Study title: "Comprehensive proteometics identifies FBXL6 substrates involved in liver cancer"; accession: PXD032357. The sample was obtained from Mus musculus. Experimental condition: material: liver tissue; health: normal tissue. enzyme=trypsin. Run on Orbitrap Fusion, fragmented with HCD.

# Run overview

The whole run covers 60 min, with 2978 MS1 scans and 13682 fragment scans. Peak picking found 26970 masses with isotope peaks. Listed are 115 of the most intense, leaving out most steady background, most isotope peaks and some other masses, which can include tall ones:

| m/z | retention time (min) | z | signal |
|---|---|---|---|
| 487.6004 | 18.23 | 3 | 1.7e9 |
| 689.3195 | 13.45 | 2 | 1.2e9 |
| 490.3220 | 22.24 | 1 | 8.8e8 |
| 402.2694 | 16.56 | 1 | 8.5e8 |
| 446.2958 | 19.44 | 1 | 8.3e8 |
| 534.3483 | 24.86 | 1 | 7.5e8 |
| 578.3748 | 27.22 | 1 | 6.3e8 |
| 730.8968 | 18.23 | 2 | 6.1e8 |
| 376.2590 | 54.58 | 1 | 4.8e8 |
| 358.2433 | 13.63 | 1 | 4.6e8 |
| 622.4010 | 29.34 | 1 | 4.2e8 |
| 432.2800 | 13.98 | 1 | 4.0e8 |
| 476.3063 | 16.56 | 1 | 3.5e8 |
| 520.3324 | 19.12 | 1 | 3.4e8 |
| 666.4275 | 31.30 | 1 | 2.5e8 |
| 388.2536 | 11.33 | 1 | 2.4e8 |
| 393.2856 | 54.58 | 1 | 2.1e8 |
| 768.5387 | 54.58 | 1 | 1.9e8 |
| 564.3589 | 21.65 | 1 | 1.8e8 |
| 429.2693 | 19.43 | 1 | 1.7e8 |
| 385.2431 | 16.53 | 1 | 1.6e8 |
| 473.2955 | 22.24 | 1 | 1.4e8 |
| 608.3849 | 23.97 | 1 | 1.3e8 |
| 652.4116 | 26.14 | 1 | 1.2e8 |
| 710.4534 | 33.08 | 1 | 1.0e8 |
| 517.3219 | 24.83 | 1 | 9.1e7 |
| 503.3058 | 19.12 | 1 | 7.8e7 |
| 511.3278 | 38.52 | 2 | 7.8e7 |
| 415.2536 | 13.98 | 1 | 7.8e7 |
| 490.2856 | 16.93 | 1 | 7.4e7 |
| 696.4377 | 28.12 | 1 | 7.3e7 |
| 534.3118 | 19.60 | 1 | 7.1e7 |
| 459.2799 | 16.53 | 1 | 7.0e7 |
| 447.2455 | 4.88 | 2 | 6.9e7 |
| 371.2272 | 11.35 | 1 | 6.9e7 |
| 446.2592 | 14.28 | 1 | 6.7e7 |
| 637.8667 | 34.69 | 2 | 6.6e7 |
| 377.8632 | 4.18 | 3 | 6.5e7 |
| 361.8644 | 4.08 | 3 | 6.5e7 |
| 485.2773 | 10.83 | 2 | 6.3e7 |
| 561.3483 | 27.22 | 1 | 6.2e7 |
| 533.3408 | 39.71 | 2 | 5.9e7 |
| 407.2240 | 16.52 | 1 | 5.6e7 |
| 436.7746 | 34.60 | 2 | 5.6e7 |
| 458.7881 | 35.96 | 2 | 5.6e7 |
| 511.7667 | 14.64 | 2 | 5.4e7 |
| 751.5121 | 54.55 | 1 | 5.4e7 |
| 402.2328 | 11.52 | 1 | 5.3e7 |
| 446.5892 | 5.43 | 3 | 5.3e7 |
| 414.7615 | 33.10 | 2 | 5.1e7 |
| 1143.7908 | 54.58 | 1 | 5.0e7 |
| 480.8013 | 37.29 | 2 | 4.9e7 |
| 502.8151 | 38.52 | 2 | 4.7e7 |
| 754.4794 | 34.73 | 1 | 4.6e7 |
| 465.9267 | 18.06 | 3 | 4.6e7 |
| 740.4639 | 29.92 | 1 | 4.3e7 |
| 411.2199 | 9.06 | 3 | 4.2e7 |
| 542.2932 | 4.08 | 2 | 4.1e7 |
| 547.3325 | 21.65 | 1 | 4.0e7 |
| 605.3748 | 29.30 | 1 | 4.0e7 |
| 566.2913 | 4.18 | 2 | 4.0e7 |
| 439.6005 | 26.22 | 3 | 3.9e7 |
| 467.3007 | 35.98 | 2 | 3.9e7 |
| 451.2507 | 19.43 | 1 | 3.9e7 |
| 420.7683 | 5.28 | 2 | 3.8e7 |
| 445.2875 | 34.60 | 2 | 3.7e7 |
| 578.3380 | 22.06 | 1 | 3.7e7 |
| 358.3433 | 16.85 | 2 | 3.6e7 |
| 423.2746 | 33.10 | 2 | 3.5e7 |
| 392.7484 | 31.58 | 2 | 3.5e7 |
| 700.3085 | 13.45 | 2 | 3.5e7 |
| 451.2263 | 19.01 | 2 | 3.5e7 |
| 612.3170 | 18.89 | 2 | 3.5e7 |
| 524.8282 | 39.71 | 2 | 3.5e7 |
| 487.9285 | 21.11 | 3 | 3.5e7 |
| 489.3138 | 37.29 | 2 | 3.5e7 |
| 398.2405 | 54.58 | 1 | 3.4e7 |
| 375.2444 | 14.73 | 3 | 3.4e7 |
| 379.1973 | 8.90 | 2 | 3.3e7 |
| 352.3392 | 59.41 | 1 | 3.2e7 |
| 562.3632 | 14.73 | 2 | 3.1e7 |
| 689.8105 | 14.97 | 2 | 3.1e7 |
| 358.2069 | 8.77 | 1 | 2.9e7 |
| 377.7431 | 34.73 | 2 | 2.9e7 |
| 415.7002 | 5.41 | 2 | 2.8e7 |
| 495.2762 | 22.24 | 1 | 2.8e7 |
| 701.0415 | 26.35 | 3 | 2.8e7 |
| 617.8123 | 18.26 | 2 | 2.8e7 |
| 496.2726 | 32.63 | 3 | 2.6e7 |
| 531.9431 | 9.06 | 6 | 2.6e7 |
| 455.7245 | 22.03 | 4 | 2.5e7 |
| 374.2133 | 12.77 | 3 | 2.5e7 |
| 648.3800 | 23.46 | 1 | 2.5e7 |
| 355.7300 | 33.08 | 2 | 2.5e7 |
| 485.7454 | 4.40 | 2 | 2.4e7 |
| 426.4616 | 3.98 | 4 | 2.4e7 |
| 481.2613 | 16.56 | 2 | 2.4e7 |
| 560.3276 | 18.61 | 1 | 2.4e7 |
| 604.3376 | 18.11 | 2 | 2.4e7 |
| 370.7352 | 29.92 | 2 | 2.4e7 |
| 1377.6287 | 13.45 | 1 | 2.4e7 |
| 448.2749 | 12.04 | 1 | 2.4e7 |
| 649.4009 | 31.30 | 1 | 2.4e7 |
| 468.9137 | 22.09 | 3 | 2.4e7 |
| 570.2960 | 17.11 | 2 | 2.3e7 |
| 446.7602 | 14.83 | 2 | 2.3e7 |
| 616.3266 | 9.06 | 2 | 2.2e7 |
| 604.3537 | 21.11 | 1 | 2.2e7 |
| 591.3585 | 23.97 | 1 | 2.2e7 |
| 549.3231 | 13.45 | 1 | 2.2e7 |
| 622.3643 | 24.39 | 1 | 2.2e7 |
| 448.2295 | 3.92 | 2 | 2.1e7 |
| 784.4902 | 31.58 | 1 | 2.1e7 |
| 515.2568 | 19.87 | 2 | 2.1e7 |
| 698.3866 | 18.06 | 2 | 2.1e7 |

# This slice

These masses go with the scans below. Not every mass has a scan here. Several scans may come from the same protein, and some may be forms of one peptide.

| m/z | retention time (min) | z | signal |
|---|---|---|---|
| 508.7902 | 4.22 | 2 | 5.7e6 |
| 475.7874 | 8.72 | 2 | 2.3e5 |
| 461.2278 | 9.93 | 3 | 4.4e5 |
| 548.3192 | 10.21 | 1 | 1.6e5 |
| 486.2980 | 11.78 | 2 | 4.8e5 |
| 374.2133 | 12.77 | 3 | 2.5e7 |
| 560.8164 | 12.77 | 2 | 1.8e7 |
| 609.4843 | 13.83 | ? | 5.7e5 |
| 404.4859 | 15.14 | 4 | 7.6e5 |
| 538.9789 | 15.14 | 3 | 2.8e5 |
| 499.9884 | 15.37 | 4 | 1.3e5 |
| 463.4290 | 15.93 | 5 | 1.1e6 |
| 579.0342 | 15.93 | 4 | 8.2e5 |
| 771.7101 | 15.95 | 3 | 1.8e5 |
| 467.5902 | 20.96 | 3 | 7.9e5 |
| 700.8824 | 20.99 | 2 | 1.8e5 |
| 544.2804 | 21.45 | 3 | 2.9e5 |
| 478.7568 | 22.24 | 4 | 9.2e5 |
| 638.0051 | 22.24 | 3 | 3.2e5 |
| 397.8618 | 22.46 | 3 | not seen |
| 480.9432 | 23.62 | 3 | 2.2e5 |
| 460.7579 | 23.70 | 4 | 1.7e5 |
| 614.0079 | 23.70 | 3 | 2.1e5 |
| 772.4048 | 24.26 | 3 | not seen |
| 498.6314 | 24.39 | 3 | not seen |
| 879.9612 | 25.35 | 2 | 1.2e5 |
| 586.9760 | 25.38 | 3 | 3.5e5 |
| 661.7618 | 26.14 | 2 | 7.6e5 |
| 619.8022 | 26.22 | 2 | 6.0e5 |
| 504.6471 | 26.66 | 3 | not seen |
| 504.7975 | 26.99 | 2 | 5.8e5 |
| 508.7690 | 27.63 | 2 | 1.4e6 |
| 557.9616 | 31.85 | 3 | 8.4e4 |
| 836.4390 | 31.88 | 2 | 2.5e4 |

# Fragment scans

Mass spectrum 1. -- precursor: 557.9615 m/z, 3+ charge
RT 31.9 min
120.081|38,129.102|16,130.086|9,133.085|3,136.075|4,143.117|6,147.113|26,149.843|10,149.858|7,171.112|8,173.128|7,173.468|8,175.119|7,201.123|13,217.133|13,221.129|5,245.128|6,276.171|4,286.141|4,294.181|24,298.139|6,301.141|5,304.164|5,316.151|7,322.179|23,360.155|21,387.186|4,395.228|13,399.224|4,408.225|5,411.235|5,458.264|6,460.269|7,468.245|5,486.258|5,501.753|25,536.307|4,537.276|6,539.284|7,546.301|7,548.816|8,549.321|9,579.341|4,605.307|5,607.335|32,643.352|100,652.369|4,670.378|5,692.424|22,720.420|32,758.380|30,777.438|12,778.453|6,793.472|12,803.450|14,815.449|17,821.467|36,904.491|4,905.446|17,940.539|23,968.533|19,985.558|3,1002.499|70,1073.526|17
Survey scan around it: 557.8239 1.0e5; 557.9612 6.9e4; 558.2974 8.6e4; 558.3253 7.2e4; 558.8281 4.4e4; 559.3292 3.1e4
Putative peptide: LGLDSLAPFDPK[GG]ER 99%
Peak annotations:
120.081  F immonium
143.117  a2
171.112  b2
173.128  int(SL-CO)
175.119  y1
201.123  int(SL)
217.133  int(PF-CO)
245.128  int(PF)
286.141  int(GLD)
298.139  int(LDS-H2O)
304.164  y2
316.151  int(LDS)
322.179  y4 2+
360.155  int(PFD)
387.186  int(DSLA)
399.224  b4
458.264  a5
468.245  b5-H2O
486.258  b5
501.753  y7 2+
537.276  y8 2+
546.301  y3
643.352  y4
652.369  b7-H2O
670.378  b7
758.380  y5
905.446  y6
1002.499  y7
1073.526  y8
Likely interfering peptide: RGFVFITFK [z=2] - y1 147.113, y2 294.181, y3 395.228, b4 460.269, b5 607.335, b6 720.420, b7 821.467, b8 968.533

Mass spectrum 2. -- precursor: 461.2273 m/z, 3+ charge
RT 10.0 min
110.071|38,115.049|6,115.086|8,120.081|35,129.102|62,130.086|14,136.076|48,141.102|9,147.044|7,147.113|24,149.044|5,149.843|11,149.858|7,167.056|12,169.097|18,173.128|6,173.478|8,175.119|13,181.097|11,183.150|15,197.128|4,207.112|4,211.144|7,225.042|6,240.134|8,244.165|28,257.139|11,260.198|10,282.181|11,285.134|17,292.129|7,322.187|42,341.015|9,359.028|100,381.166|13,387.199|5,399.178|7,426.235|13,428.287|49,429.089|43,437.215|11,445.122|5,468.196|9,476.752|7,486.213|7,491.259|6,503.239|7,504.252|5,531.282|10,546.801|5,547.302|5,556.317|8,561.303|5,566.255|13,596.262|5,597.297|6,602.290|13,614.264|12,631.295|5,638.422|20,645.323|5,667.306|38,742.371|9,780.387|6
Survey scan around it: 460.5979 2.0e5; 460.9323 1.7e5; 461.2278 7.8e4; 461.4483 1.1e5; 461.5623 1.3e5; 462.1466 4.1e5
Putative peptide: GK[GG]SSQITEDFR 99%
Peak annotations:
120.081  F immonium
175.119  y1
322.187  y2
387.199  b3
437.215  y3
566.255  y4
602.290  b5
667.306  y5
780.387  y6

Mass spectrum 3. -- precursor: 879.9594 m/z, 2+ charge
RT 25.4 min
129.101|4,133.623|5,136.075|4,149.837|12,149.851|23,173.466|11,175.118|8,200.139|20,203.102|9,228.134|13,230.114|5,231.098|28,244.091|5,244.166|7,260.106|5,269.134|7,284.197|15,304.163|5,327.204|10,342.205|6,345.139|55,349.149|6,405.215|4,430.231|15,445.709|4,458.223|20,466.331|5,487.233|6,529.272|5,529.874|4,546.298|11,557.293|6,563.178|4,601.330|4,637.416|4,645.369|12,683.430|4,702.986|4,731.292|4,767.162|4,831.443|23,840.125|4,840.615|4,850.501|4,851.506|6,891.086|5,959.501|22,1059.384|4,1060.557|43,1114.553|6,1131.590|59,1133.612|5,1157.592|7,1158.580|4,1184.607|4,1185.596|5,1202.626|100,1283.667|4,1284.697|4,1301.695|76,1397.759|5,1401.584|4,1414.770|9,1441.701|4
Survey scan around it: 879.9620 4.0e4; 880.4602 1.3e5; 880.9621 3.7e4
Putative peptide: TENIVAATQWVK[GG]ER 99%
Peak annotations:
175.118  y1
200.139  int(NI-CO)
203.102  a2
228.134  int(NI)
230.114  int(TQ)
231.098  b2
244.091  int(EN)
284.197  int(IVA)
304.163  y2
327.204  int(NIV)
345.139  b3
430.231  a4
458.223  b4
487.233  int(ATQW)
529.272  y3-NH3
546.298  y3
557.293  b5
645.369  y4
831.443  y5
959.501  y6
1060.557  y7
1114.553  b10
1131.590  y8
1184.607  y9-H2O
1185.596  y9-NH3
1202.626  y9
1283.667  y10-H2O
1301.695  y10
1397.759  y11-NH3
1414.770  y11

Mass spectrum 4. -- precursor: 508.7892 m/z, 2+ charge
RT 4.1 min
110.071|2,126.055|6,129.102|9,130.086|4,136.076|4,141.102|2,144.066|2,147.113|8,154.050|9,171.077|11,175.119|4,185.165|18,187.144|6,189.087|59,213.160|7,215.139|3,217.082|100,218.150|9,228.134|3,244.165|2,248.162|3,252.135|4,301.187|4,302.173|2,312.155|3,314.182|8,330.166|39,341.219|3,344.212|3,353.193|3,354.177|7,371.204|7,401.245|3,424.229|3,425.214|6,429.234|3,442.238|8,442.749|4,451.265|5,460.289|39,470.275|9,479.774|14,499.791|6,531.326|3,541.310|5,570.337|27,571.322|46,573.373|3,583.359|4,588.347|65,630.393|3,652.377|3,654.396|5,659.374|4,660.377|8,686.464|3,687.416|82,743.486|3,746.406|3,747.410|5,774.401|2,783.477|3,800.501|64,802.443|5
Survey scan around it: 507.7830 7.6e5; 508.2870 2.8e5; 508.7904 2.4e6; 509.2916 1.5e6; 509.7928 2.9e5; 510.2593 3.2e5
Putative peptide: SELVQK[GG]AK 99%
Peak annotations:
129.102  y1-H2O
130.086  y1-NH3
147.113  y1
185.165  int(LV-CO)
189.087  a2
213.160  int(LV)
217.082  b2
218.150  y2
228.134  int(VQ)
302.173  a3
312.155  b3-H2O
314.182  int(K[GG]A)
330.166  b3
341.219  int(LVQ)
344.212  y5 2+
371.204  int(QK[GG])
429.234  b4
442.238  int(QK[GG]A)
460.289  y3
470.275  int(VQK[GG])
499.791  precursor-H2O 2+
541.310  int(VQK[GG]A)
570.337  y4-H2O
571.322  y4-NH3
583.359  int(LVQK[GG])
588.347  y4
687.416  y5
783.477  y6-NH3
800.501  y6

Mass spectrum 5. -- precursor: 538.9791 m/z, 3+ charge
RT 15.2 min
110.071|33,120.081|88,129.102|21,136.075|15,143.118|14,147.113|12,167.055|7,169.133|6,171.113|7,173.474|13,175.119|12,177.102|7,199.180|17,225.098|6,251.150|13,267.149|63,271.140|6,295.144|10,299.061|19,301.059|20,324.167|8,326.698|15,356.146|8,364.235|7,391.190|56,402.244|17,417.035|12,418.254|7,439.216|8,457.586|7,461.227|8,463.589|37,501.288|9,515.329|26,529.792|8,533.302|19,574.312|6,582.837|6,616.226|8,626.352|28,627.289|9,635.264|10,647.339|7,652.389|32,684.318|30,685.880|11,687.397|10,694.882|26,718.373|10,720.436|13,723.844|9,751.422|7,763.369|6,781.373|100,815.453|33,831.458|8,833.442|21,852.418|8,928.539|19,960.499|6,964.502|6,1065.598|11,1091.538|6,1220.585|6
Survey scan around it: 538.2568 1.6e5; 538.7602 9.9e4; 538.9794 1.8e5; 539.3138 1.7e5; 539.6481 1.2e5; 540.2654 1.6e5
Putative peptide: ILHSVHLYHIVQR 99%
Peak annotations:
110.071  H immonium
136.075  Y immonium
175.119  y1
199.180  a2
324.167  int(HSV)
326.698  y5 2+
364.235  b3
402.244  y3
461.227  int(HSVH)
463.589  y11 3+
501.288  y12 3+
515.329  y4
533.302  y8 2+
582.837  y9 2+
626.352  y10 2+
652.389  y5
685.880  y11-H2O 2+
687.397  b6
694.882  y11 2+
751.422  y12 2+
815.453  y6
928.539  y7
1065.598  y8

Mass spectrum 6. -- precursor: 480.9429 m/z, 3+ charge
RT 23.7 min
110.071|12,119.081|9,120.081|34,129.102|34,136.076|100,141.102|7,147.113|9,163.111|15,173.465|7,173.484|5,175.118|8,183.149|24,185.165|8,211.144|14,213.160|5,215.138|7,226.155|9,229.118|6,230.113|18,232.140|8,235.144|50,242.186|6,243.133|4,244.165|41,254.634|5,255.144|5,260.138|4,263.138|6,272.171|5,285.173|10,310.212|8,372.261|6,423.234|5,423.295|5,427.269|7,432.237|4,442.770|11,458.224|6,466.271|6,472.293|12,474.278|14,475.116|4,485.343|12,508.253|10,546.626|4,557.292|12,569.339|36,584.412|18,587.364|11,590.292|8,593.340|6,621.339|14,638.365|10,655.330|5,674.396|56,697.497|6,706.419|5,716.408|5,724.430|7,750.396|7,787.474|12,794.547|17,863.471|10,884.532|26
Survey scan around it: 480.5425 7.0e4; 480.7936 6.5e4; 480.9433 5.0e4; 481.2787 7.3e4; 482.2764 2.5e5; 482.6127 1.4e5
Putative peptide: TQIDVPLSLK[GG]GR 99%
Peak annotations:
175.118  y1
230.113  b2
232.140  y2
310.212  int(VPL)
442.770  y7 2+
458.224  b4
474.278  y3
557.292  b5
587.364  y4
674.396  y5
750.396  b7-NH3
787.474  y6
884.532  y7

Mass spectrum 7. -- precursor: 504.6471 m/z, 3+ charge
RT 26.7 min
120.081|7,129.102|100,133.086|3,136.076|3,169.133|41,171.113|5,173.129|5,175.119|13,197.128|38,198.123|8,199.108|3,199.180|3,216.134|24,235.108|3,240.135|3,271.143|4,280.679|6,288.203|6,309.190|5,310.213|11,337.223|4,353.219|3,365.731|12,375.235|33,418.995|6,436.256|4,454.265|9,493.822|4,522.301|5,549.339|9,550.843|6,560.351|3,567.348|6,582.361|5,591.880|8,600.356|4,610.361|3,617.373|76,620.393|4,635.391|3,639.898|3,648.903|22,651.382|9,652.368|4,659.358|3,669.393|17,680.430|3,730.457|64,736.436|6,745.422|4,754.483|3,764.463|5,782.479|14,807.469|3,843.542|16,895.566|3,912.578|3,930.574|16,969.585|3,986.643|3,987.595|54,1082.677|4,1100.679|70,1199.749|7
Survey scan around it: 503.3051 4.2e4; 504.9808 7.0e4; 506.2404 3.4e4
Putative peptide: SKPVLGSIIK[GG]SLR 95%
Peak annotations:
169.133  int(PV-CO)
171.113  int(LG)
175.119  y1
197.128  int(PV)
198.123  b2-H2O
199.108  b2-NH3
216.134  b2
288.203  y2
309.190  y4 2+
310.213  int(PVL)
365.731  y5 2+
375.235  y3
454.265  int(PVLGS)
550.843  y9 2+
560.351  b10-H2O 2+
567.348  int(PVLGSI)
582.361  b6
617.373  y4
639.898  y11-H2O 2+
648.903  y11 2+
651.382  b7-H2O
652.368  b7-NH3
669.393  b7
730.457  y5
754.483  a8
764.463  b8-H2O
782.479  b8
843.542  y6
895.566  b9
930.574  y7
969.585  y8-H2O
987.595  y8
1082.677  y9-H2O
1100.679  y9
1199.749  y10

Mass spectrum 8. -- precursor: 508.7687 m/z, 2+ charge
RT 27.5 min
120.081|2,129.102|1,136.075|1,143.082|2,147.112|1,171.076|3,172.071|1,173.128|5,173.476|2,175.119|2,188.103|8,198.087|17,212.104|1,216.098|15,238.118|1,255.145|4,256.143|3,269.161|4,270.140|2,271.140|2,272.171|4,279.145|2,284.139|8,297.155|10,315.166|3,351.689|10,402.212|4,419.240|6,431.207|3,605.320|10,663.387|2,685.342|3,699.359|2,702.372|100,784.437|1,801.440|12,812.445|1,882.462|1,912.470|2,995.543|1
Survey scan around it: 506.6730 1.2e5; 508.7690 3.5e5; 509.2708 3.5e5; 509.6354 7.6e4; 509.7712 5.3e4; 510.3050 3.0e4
Putative peptide: NTVPWFPR 99%
Peak annotations:
120.081  F immonium
175.119  y1
188.103  a2
198.087  b2-H2O
216.098  b2
255.145  y2-NH3
256.143  int(PW-CO)
272.171  y2
284.139  int(PW)
297.155  b3-H2O
315.166  b3
351.689  y5 2+
402.212  y3-NH3
419.240  y3
431.207  int(PWF)
605.320  y4
685.342  y5-NH3
702.372  y5
801.440  y6

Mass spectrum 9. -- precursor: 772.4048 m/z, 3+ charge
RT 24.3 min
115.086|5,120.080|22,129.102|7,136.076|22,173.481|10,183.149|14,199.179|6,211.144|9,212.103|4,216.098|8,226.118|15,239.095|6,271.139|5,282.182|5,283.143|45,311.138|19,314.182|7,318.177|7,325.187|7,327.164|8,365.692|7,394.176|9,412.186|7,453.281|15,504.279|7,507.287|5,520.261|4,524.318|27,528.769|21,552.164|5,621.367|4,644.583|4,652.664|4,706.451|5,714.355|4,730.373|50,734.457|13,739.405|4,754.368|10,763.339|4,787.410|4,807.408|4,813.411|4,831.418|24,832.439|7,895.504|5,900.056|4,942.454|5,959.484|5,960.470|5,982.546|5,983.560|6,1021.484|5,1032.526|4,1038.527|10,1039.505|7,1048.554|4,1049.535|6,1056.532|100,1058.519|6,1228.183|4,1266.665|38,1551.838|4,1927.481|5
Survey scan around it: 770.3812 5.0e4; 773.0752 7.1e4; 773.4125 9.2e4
Putative peptide: FYTNPIAK[GG]PIPQTPESVGNK 99%
Peak annotations:
120.080  F immonium
129.102  y1-H2O
136.076  Y immonium
183.149  int(PI-CO)
211.144  int(PI)
212.103  int(NP)
216.098  int(TN)
226.118  int(PQ)
271.139  int(VGN)
282.182  int(PIA)
283.143  a2
311.138  b2
314.182  int(AK[GG])
318.177  y3
325.187  int(NPI)
327.164  int(PQT)
365.692  y7 2+
394.176  b3-H2O
412.186  b3
453.281  int(K[GG]PI)
504.279  y5
520.261  y10-NH3 2+
524.318  int(PIAK[GG])
528.769  y10 2+
621.367  int(PIAK[GG]P)
730.373  y7
734.457  int(PIAK[GG]PI)
807.408  b7
813.411  y8-H2O
831.418  y8
895.504  y16 2+
942.454  y9-NH3
959.484  y9
1032.526  b8-NH3
1038.527  y10-H2O
1039.505  y10-NH3
1049.535  b8
1056.532  y10
1266.665  y12

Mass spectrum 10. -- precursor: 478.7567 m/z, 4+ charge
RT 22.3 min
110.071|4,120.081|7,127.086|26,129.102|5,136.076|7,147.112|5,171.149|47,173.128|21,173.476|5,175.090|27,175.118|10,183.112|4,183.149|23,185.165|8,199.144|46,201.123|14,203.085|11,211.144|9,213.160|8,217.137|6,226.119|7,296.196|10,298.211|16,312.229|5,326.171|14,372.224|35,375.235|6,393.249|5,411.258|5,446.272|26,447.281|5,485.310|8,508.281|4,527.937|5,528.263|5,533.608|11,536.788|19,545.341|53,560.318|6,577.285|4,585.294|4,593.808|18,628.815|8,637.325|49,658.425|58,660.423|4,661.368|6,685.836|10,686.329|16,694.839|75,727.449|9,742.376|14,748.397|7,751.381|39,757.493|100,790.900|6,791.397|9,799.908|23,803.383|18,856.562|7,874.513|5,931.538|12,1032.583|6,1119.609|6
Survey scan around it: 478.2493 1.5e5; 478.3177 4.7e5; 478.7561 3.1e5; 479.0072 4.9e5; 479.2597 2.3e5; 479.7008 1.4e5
Putative peptide: ISIPLDSNLRPEK[GG]C[Carbamidomethyl]R 99%
Peak annotations:
173.128  a2
175.118  y1
183.112  b2-H2O
201.123  b2
296.196  b3-H2O
326.171  int(PLD)
393.249  b4-H2O
411.258  b4
533.608  y12 3+
536.788  y7 2+
577.285  y3
585.294  y8-NH3 2+
593.808  y8 2+
628.815  y9-NH3 2+
637.325  y9 2+
685.836  y10-H2O 2+
686.329  y10-NH3 2+
694.839  y10 2+
742.376  y11-H2O 2+
751.381  y11 2+
790.900  y12-H2O 2+
791.397  y12-NH3 2+
799.908  y12 2+
803.383  y5

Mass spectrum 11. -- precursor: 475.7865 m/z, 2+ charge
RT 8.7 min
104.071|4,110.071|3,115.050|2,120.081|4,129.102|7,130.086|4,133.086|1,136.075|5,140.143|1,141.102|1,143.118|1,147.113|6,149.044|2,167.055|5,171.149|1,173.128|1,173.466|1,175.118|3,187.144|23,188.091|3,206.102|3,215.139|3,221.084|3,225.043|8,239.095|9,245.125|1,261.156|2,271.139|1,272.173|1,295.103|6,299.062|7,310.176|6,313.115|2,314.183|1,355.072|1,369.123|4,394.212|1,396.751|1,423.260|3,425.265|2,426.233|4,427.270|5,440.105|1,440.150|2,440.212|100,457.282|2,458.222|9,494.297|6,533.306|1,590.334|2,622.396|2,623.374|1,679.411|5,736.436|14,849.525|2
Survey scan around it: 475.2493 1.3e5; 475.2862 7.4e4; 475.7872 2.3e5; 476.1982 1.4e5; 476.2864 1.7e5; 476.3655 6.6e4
Putative peptide: TLK[GG]ALYK 99%
Peak annotations:
129.102  y1-H2O
130.086  y1-NH3
136.075  Y immonium
147.113  y1
187.144  a2
215.139  b2
310.176  y2
423.260  y3
425.265  y6 2+
427.270  int(LK[GG]A)
457.282  b3
494.297  y4
590.334  int(K[GG]ALY)
736.436  y5
849.525  y6

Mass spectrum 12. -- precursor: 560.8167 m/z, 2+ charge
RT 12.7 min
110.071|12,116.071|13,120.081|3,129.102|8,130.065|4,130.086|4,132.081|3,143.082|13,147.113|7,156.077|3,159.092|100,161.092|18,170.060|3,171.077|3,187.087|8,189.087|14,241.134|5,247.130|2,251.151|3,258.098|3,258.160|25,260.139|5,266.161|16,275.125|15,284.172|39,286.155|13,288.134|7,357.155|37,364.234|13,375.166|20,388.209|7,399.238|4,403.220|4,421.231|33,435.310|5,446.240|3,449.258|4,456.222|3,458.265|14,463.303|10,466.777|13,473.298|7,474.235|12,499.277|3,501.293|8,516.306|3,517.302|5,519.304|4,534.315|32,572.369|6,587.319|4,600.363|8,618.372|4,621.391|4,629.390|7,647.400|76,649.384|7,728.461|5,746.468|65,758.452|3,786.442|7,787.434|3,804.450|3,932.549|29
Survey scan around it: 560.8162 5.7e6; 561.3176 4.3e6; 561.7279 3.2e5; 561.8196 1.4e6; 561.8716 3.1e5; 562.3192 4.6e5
Putative peptide: STWVILHHK 99%
Peak annotations:
110.071  H immonium
129.102  y1-H2O
130.086  y1-NH3
147.113  y1
159.092  W immonium
161.092  a2
171.077  b2-H2O
189.087  b2
247.130  int(HH-CO)
251.151  int(LH)
258.160  int(WV-CO)
260.139  int(TW-CO)
266.161  y2-H2O
275.125  int(HH)
284.172  y2
286.155  int(WV)
288.134  int(TW)
357.155  b3-H2O
364.234  int(ILH)
375.166  b3
388.209  int(LHH)
399.238  int(WVI)
403.220  y3-H2O
421.231  y3
446.240  a4
456.222  b4-H2O
458.265  y7-NH3 2+
463.303  int(VILH)
466.777  y7 2+
474.235  b4
501.293  int(ILHH)
516.306  y4-H2O
517.302  y8 2+
534.315  y4
587.319  b5
647.400  y5
746.468  y6
932.549  y7

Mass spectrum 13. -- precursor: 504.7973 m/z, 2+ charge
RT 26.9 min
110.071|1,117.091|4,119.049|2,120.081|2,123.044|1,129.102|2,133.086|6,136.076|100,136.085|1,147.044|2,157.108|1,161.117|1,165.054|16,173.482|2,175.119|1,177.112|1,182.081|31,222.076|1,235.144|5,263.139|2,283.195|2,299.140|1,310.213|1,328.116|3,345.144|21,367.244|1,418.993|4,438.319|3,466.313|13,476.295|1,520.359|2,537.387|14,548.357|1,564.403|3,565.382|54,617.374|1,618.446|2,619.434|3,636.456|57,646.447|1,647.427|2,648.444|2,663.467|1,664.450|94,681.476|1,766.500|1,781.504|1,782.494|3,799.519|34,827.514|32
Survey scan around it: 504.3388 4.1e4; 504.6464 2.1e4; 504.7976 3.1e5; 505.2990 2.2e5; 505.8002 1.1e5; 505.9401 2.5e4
Putative peptide: RPLVVVYY 98%
Peak annotations:
136.076  Y immonium
182.081  y1
235.144  int(VY-CO)
263.139  int(VY)
283.195  b5 2+
310.213  int(PLV)
345.144  y2
367.244  b3
438.319  a4
466.313  b4
537.387  a5
548.357  b5-NH3
565.382  b5
636.456  a6
647.427  b6-NH3
664.450  b6
799.519  a7
827.514  b7

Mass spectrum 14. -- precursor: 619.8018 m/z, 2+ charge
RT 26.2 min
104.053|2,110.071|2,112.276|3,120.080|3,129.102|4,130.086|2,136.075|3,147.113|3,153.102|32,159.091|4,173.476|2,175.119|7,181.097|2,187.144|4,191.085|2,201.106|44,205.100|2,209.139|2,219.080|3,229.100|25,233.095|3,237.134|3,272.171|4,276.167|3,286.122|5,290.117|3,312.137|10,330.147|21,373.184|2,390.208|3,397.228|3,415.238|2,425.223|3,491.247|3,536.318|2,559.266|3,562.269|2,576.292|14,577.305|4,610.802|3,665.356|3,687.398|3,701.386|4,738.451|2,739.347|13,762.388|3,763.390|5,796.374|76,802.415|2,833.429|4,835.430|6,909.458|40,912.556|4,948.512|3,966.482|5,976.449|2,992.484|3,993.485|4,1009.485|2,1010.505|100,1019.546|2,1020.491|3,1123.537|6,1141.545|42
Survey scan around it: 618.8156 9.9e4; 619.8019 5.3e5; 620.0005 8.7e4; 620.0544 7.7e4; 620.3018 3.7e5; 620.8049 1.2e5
Putative peptide: PMTLGYWNTR 99%
Peak annotations:
104.053  M immonium
136.075  Y immonium
159.091  W immonium
175.119  y1
201.106  a2
205.100  int(MT-CO)
229.100  b2
233.095  int(MT)
276.167  y2
312.137  b3-H2O
330.147  b3
373.184  y3-NH3
390.208  y3
425.223  b4-H2O
559.266  y4-NH3
562.269  y9-H2O 2+
576.292  y4
610.802  precursor-H2O 2+
739.347  y5
796.374  y6
909.458  y7
993.485  y8-NH3
1010.505  y8
1123.537  y9-H2O
1141.545  y9

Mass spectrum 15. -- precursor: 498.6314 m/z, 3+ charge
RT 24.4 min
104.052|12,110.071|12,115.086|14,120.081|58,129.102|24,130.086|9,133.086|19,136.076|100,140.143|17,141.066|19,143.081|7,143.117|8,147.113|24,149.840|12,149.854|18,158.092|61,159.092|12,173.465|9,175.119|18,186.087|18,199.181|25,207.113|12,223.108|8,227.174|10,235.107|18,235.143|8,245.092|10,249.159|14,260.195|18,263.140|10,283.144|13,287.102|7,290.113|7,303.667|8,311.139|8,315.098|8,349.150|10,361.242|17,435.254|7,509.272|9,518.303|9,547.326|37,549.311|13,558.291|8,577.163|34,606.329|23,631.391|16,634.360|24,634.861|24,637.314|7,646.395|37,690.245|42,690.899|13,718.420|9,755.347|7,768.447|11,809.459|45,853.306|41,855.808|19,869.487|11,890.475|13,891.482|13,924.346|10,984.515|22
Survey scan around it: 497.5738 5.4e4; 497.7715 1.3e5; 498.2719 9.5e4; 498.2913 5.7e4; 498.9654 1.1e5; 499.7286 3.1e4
Putative peptide: ILGLLDTHLK[GG]TR 99%
Peak annotations:
110.071  H immonium
158.092  y1-NH3
175.119  y1
199.181  a2
227.174  b2
435.254  y6 2+
518.303  y3
549.311  y8 2+
631.391  y4
634.360  y10 2+
634.861  y10 2+ M+1
690.899  y11 2+
768.447  y5
869.487  y6
984.515  y7

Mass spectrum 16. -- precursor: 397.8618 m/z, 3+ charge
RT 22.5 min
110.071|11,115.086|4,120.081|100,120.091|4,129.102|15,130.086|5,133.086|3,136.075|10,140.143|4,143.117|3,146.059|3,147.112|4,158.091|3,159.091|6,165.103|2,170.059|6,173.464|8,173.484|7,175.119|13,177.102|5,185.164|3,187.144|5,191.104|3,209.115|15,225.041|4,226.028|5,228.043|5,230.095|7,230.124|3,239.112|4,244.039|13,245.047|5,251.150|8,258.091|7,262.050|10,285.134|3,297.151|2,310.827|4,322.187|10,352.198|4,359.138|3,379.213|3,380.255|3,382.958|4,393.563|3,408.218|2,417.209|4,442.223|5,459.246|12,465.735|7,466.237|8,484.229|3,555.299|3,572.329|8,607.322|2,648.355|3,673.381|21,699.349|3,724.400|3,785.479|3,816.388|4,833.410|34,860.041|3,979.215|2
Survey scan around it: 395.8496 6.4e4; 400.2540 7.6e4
Putative peptide: GGFPC[Carbamidomethyl]TLHFR 99%
Peak annotations:
110.071  H immonium
120.081  F immonium
158.091  y1-NH3
175.119  y1
230.095  int(PC[Carbamidomethyl]-CO)
230.124  y3 2+
251.150  int(LH)
258.091  int(PC[Carbamidomethyl])
285.134  int(HF)
310.827  y7 3+
322.187  y2
352.198  int(TLH)
359.138  int(PC[Carbamidomethyl]T)
417.209  y6 2+
442.223  y3-NH3
459.246  y3
465.735  y7 2+
555.299  y4-NH3
572.329  y4
673.381  y5
816.388  y6-NH3
833.410  y6

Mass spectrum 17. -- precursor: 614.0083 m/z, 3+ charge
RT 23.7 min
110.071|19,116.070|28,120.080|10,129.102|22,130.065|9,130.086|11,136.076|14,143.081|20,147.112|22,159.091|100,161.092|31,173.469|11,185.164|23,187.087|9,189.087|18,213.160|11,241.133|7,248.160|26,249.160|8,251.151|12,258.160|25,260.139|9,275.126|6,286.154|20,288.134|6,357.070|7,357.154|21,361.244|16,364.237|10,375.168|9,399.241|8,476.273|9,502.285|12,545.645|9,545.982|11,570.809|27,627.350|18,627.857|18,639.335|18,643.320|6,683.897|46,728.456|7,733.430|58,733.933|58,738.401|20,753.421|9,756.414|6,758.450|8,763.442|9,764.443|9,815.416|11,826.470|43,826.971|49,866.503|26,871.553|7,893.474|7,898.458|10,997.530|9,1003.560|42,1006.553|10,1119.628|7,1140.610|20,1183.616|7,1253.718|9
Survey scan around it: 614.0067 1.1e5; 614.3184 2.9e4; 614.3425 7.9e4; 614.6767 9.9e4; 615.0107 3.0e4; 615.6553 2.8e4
Against scan 12, the neutral mass is about 719.38 Da heavier. Recurring here: scan 12's b2, b3 and y1. Shifted by that mass, divided by the ion's charge: scan 12's y2 to 1003.560 (y8 here), y3 to 1140.610 (y9 here), y4 to 1253.718 (y10 here), y7 2+ to 826.470 (y13 2+ here).
Putative peptide: STWVILHHKVYDLTK 99%
Peak annotations:
110.071  H immonium
116.070  y2-NH3 2+
129.102  y1-H2O
130.086  y1-NH3
136.076  Y immonium
147.112  y1
159.091  W immonium
161.092  a2
185.164  int(VI-CO)
189.087  b2
213.160  int(VI)
248.160  y2
251.151  int(LH)
258.160  int(WV-CO)
260.139  int(TW-CO)
275.126  int(HH)
286.154  int(WV)
288.134  int(TW)
357.154  b3-H2O
361.244  y3
364.237  int(ILH)
375.168  b3
399.241  int(WVI)
476.273  y4
502.285  y8 2+
570.809  y9 2+
627.350  y10 2+
627.857  y10 2+ M+1
639.335  y5
683.897  y11 2+
733.430  y12 2+
733.933  y12 2+ M+1
738.401  y6
826.470  y13 2+
826.971  y13 2+ M+1
866.503  y7
1003.560  y8
1140.610  y9
1253.718  y10

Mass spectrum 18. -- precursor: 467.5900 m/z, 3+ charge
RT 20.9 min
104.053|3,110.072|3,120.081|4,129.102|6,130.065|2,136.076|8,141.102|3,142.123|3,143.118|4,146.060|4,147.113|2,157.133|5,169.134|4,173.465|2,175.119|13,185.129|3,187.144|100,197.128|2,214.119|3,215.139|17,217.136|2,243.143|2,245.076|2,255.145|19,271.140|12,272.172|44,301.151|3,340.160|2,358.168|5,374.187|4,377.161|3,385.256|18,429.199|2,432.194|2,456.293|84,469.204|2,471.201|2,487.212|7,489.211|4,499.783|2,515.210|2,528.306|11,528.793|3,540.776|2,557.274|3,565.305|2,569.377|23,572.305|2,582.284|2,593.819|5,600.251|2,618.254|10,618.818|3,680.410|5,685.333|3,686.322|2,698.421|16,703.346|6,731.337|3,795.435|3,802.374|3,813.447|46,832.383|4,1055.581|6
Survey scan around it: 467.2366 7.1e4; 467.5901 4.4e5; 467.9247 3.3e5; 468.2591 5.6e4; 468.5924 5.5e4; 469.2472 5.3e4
Putative peptide: TIMK[GG]DEIAIPR 99%
Peak annotations:
104.053  M immonium
157.133  int(IA-CO)
175.119  y1
185.129  int(IA)
187.144  a2
197.128  b2-H2O
215.139  b2
245.076  int(DE)
255.145  y2-NH3
272.172  y2
374.187  int(MK[GG])
385.256  y3
429.199  int(DEIA)
456.293  y4
469.204  int(K[GG]DE-H2O)
487.212  int(K[GG]DE)
489.211  int(MK[GG]D)
565.305  b9 2+
569.377  y5
593.819  y9 2+
618.254  int(MK[GG]DE)
680.410  y6-H2O
685.333  b5-H2O
686.322  b5-NH3
698.421  y6
703.346  b5
795.435  y7-H2O
813.447  y7
832.383  b6
1055.581  y8

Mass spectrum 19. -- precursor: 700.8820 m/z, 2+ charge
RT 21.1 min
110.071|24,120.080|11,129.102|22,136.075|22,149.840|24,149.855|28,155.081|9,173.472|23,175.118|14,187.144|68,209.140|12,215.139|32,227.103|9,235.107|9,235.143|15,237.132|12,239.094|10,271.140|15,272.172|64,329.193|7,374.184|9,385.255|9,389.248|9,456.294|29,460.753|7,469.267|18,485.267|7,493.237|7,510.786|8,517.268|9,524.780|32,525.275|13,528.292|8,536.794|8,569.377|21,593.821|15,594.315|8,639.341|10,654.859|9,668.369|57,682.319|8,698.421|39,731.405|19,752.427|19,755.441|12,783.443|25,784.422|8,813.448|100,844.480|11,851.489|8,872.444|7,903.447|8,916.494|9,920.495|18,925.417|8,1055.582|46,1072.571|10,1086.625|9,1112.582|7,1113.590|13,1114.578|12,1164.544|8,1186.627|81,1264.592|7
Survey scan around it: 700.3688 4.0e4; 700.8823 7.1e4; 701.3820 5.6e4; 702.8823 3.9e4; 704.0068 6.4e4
The same neutral mass as scan 18, at another charge and at about the same time. Recurring here: that scan's y2, y3, y4, y5, y6, y7, y8 and y9 2+.
Putative peptide: TIMK[GG]DEIAIPR 99%
Peak annotations:
175.118  y1
187.144  a2
215.139  b2
272.172  y2
374.184  int(MK[GG])
385.255  y3
456.294  y4
528.292  y8 2+
569.377  y5
593.821  y9 2+
698.421  y6
813.448  y7
1055.582  y8
1186.627  y9

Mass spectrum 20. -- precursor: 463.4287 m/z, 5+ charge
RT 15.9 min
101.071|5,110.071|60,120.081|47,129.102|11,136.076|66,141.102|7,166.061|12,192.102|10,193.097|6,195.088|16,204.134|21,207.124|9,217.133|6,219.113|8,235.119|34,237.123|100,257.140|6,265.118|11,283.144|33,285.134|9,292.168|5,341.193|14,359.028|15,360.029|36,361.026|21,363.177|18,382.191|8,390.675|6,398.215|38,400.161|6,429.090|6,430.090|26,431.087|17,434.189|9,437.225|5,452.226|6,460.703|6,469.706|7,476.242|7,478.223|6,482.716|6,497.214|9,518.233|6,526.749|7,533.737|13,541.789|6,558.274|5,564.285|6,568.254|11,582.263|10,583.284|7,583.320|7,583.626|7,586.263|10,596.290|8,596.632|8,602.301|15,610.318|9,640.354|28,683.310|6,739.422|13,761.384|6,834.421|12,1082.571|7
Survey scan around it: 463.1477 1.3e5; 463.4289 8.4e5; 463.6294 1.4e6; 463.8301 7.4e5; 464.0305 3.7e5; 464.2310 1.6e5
Putative peptide: TYFPHFDVSHGSAQVK[GG]GHGK 99%
Peak annotations:
101.071  Q immonium
110.071  H immonium
120.081  F immonium
129.102  y1-H2O
136.076  Y immonium
195.088  int(HG)
204.134  y2
207.124  int(PH-CO)
235.119  int(PH)
237.123  a2
257.140  int(HF-CO)
265.118  b2
285.134  int(HF)
341.193  y3
398.215  y4
400.161  int(HFD)
437.225  int(K[GG]GH)
497.214  int(PHFD)
541.789  y10 2+
602.301  y16 3+
610.318  y11 2+
640.354  y5
739.422  y6
834.421  y15 2+
1082.571  y10

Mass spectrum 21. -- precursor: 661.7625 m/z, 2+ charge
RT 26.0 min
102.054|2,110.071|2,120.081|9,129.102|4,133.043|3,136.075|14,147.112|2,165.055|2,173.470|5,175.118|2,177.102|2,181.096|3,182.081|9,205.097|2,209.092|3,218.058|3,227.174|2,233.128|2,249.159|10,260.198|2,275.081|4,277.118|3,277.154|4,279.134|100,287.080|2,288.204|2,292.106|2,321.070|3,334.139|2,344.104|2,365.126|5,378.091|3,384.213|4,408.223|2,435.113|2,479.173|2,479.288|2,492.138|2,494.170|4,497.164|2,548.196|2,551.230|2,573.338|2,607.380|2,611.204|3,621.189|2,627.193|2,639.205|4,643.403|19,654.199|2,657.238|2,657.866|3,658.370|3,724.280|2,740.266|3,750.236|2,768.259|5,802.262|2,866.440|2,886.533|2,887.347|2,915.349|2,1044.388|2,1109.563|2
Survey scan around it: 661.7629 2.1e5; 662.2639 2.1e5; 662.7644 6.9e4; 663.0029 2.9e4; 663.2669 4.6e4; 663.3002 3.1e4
Putative peptide: no peptide assigned

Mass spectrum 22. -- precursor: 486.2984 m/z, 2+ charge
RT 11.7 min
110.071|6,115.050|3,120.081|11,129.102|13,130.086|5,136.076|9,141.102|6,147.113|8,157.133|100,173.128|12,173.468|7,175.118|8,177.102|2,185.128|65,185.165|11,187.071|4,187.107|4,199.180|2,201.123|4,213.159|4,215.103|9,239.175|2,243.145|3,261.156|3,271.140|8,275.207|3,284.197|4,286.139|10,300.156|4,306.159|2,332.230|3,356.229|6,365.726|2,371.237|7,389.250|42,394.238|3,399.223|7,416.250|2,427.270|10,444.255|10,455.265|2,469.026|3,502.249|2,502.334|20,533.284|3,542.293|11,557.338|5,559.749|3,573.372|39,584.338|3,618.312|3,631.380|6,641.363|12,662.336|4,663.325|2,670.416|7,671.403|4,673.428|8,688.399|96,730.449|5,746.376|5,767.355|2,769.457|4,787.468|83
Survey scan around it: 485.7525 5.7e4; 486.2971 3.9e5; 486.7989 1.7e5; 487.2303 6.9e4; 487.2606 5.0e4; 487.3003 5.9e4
Putative peptide: ALVDALK[GG]K 99%
Peak annotations:
129.102  y1-H2O
130.086  y1-NH3
147.113  y1
157.133  a2
185.128  b2
185.165  int(LV-CO)
187.071  int(DA)
187.107  int(VD-CO)
213.159  int(LV)
215.103  int(VD)
284.197  b3
286.139  int(VDA)
300.156  int(DAL)
356.229  int(LK[GG])
371.237  y2-H2O
389.250  y2
394.238  y6 2+
399.223  b4
502.334  y3
542.293  int(DALK[GG])
573.372  y4
688.399  y5
769.457  y6-H2O
787.468  y6

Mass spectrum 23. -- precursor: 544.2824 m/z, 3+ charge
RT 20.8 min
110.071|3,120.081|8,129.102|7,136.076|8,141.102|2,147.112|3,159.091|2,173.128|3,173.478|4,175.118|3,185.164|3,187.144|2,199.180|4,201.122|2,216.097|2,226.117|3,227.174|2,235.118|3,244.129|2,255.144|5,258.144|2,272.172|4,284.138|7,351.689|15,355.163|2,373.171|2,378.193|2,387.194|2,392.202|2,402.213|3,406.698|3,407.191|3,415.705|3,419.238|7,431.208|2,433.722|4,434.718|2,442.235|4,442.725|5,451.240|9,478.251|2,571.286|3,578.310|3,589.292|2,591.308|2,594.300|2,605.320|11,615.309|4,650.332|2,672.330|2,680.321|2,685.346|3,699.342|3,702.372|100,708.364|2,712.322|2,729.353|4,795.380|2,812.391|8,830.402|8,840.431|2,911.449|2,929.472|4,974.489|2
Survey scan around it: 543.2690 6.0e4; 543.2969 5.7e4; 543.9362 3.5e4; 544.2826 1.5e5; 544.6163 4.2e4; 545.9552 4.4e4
Relative to scan 8, the neutral mass is about 614.30 Da heavier. The peaks in common include that scan's y1, y2, y3, y4, y5 and y5 2+. Moved by the same mass: that scan's b2 to 830.402 (b6 here), b3 to 929.472 (b7 here).
Putative peptide: DKEK[GG]NTVPWFPR 99%
Peak annotations:
120.081  F immonium
159.091  W immonium
173.128  int(TV-CO)
175.118  y1
201.122  int(TV)
216.097  int(NT)
226.117  b2-H2O
244.129  b2
255.144  y2-NH3
258.144  int(KE)
272.172  y2
284.138  int(PW)
351.689  y5 2+
355.163  b3-H2O
373.171  b3
402.213  y3-NH3
406.698  b6-H2O 2+
407.191  b6-NH3 2+
415.705  b6 2+
419.238  y3
431.208  int(PWF)
605.320  y4
615.309  b4
685.346  y5-NH3
702.372  y5
712.322  b5-NH3
729.353  b5
812.391  b6-H2O
830.402  b6
911.449  b7-H2O
929.472  b7

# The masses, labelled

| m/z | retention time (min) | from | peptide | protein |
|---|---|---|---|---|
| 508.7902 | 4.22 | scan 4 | SELVQK[GG]AK | Ywhab |
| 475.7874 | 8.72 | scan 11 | TLK[GG]ALYK | Pah |
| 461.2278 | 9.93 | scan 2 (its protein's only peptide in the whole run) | GK[GG]SSQITEDFR | Fads2 (rests on one peptide) |
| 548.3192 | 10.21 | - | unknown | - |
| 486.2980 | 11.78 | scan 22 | ALVDALK[GG]K | Rigi |
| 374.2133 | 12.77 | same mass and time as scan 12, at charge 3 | STWVILHHK | Cyb5a |
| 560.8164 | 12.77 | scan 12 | STWVILHHK | Cyb5a |
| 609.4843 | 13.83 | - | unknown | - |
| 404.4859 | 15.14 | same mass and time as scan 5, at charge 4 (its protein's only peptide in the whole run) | ILHSVHLYHIVQR | Abcd2 (rests on one peptide) |
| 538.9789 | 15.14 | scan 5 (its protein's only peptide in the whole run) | ILHSVHLYHIVQR | Abcd2 (rests on one peptide) |
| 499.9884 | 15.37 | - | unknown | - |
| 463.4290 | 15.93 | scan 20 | TYFPHFDVSHGSAQVK[GG]GHGK | Hba (or a close relative) |
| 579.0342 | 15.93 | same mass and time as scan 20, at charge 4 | TYFPHFDVSHGSAQVK[GG]GHGK | Hba (or a close relative) |
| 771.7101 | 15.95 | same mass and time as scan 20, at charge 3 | TYFPHFDVSHGSAQVK[GG]GHGK | Hba (or a close relative) |
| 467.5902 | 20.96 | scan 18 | TIMK[GG]DEIAIPR | Slc22a26 |
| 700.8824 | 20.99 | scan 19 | TIMK[GG]DEIAIPR | Slc22a26 |
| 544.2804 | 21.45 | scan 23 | DKEK[GG]NTVPWFPR | Pah |
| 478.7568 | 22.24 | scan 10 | ISIPLDSNLRPEK[GG]C[Carbamidomethyl]R | Slc22a26 |
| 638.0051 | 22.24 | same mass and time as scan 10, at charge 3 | ISIPLDSNLRPEK[GG]C[Carbamidomethyl]R | Slc22a26 |
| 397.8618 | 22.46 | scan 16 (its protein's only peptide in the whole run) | GGFPC[Carbamidomethyl]TLHFR | Ptpn3 (rests on one peptide) |
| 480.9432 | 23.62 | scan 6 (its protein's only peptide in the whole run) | TQIDVPLSLK[GG]GR | Ripk1 (rests on one peptide) |
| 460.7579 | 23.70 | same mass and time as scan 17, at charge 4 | STWVILHHKVYDLTK | Cyb5a |
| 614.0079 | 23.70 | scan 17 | STWVILHHKVYDLTK | Cyb5a |
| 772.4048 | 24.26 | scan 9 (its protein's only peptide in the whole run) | FYTNPIAK[GG]PIPQTPESVGNK | Nup98 (rests on one peptide) |
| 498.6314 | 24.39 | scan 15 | ILGLLDTHLK[GG]TR | Eef1g |
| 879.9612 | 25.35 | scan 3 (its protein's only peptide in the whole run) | TENIVAATQWVK[GG]ER | Rdh16f2 (rests on one peptide) |
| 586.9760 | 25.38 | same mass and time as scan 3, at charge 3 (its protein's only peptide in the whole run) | TENIVAATQWVK[GG]ER | Rdh16f2 (rests on one peptide) |
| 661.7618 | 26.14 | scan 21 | unknown | - |
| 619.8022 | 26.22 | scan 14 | PMTLGYWNTR | Gstm3 |
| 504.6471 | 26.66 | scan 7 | SKPVLGSIIK[GG]SLR | Pah |
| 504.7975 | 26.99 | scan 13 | RPLVVVYY | Pdia4 |
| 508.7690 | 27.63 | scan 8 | NTVPWFPR | Pah |
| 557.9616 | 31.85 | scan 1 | LGLDSLAPFDPK[GG]ER | Ftcd |
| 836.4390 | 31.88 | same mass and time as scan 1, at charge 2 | LGLDSLAPFDPK[GG]ER | Ftcd |

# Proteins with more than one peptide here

- Scans 7, 8, 11 and 23: 4 peptides of Phenylalanine-4-hydroxylase (Pah, P16331). These scans cover residues 87-99, 112-123 and 193-199 of its 453 residues.
- Scans 10, 18 and 19: 2 peptides of Solute carrier family 22 (organic cation transporter), member 26 (Slc22a26, Q91WJ2). These scans cover residues 75-89 and 322-332 of its 552 residues.
- Scans 12 and 17: 2 peptides of Cytochrome b5 (Cyb5a, P56395). These scans cover residues 25-39 of its 134 residues.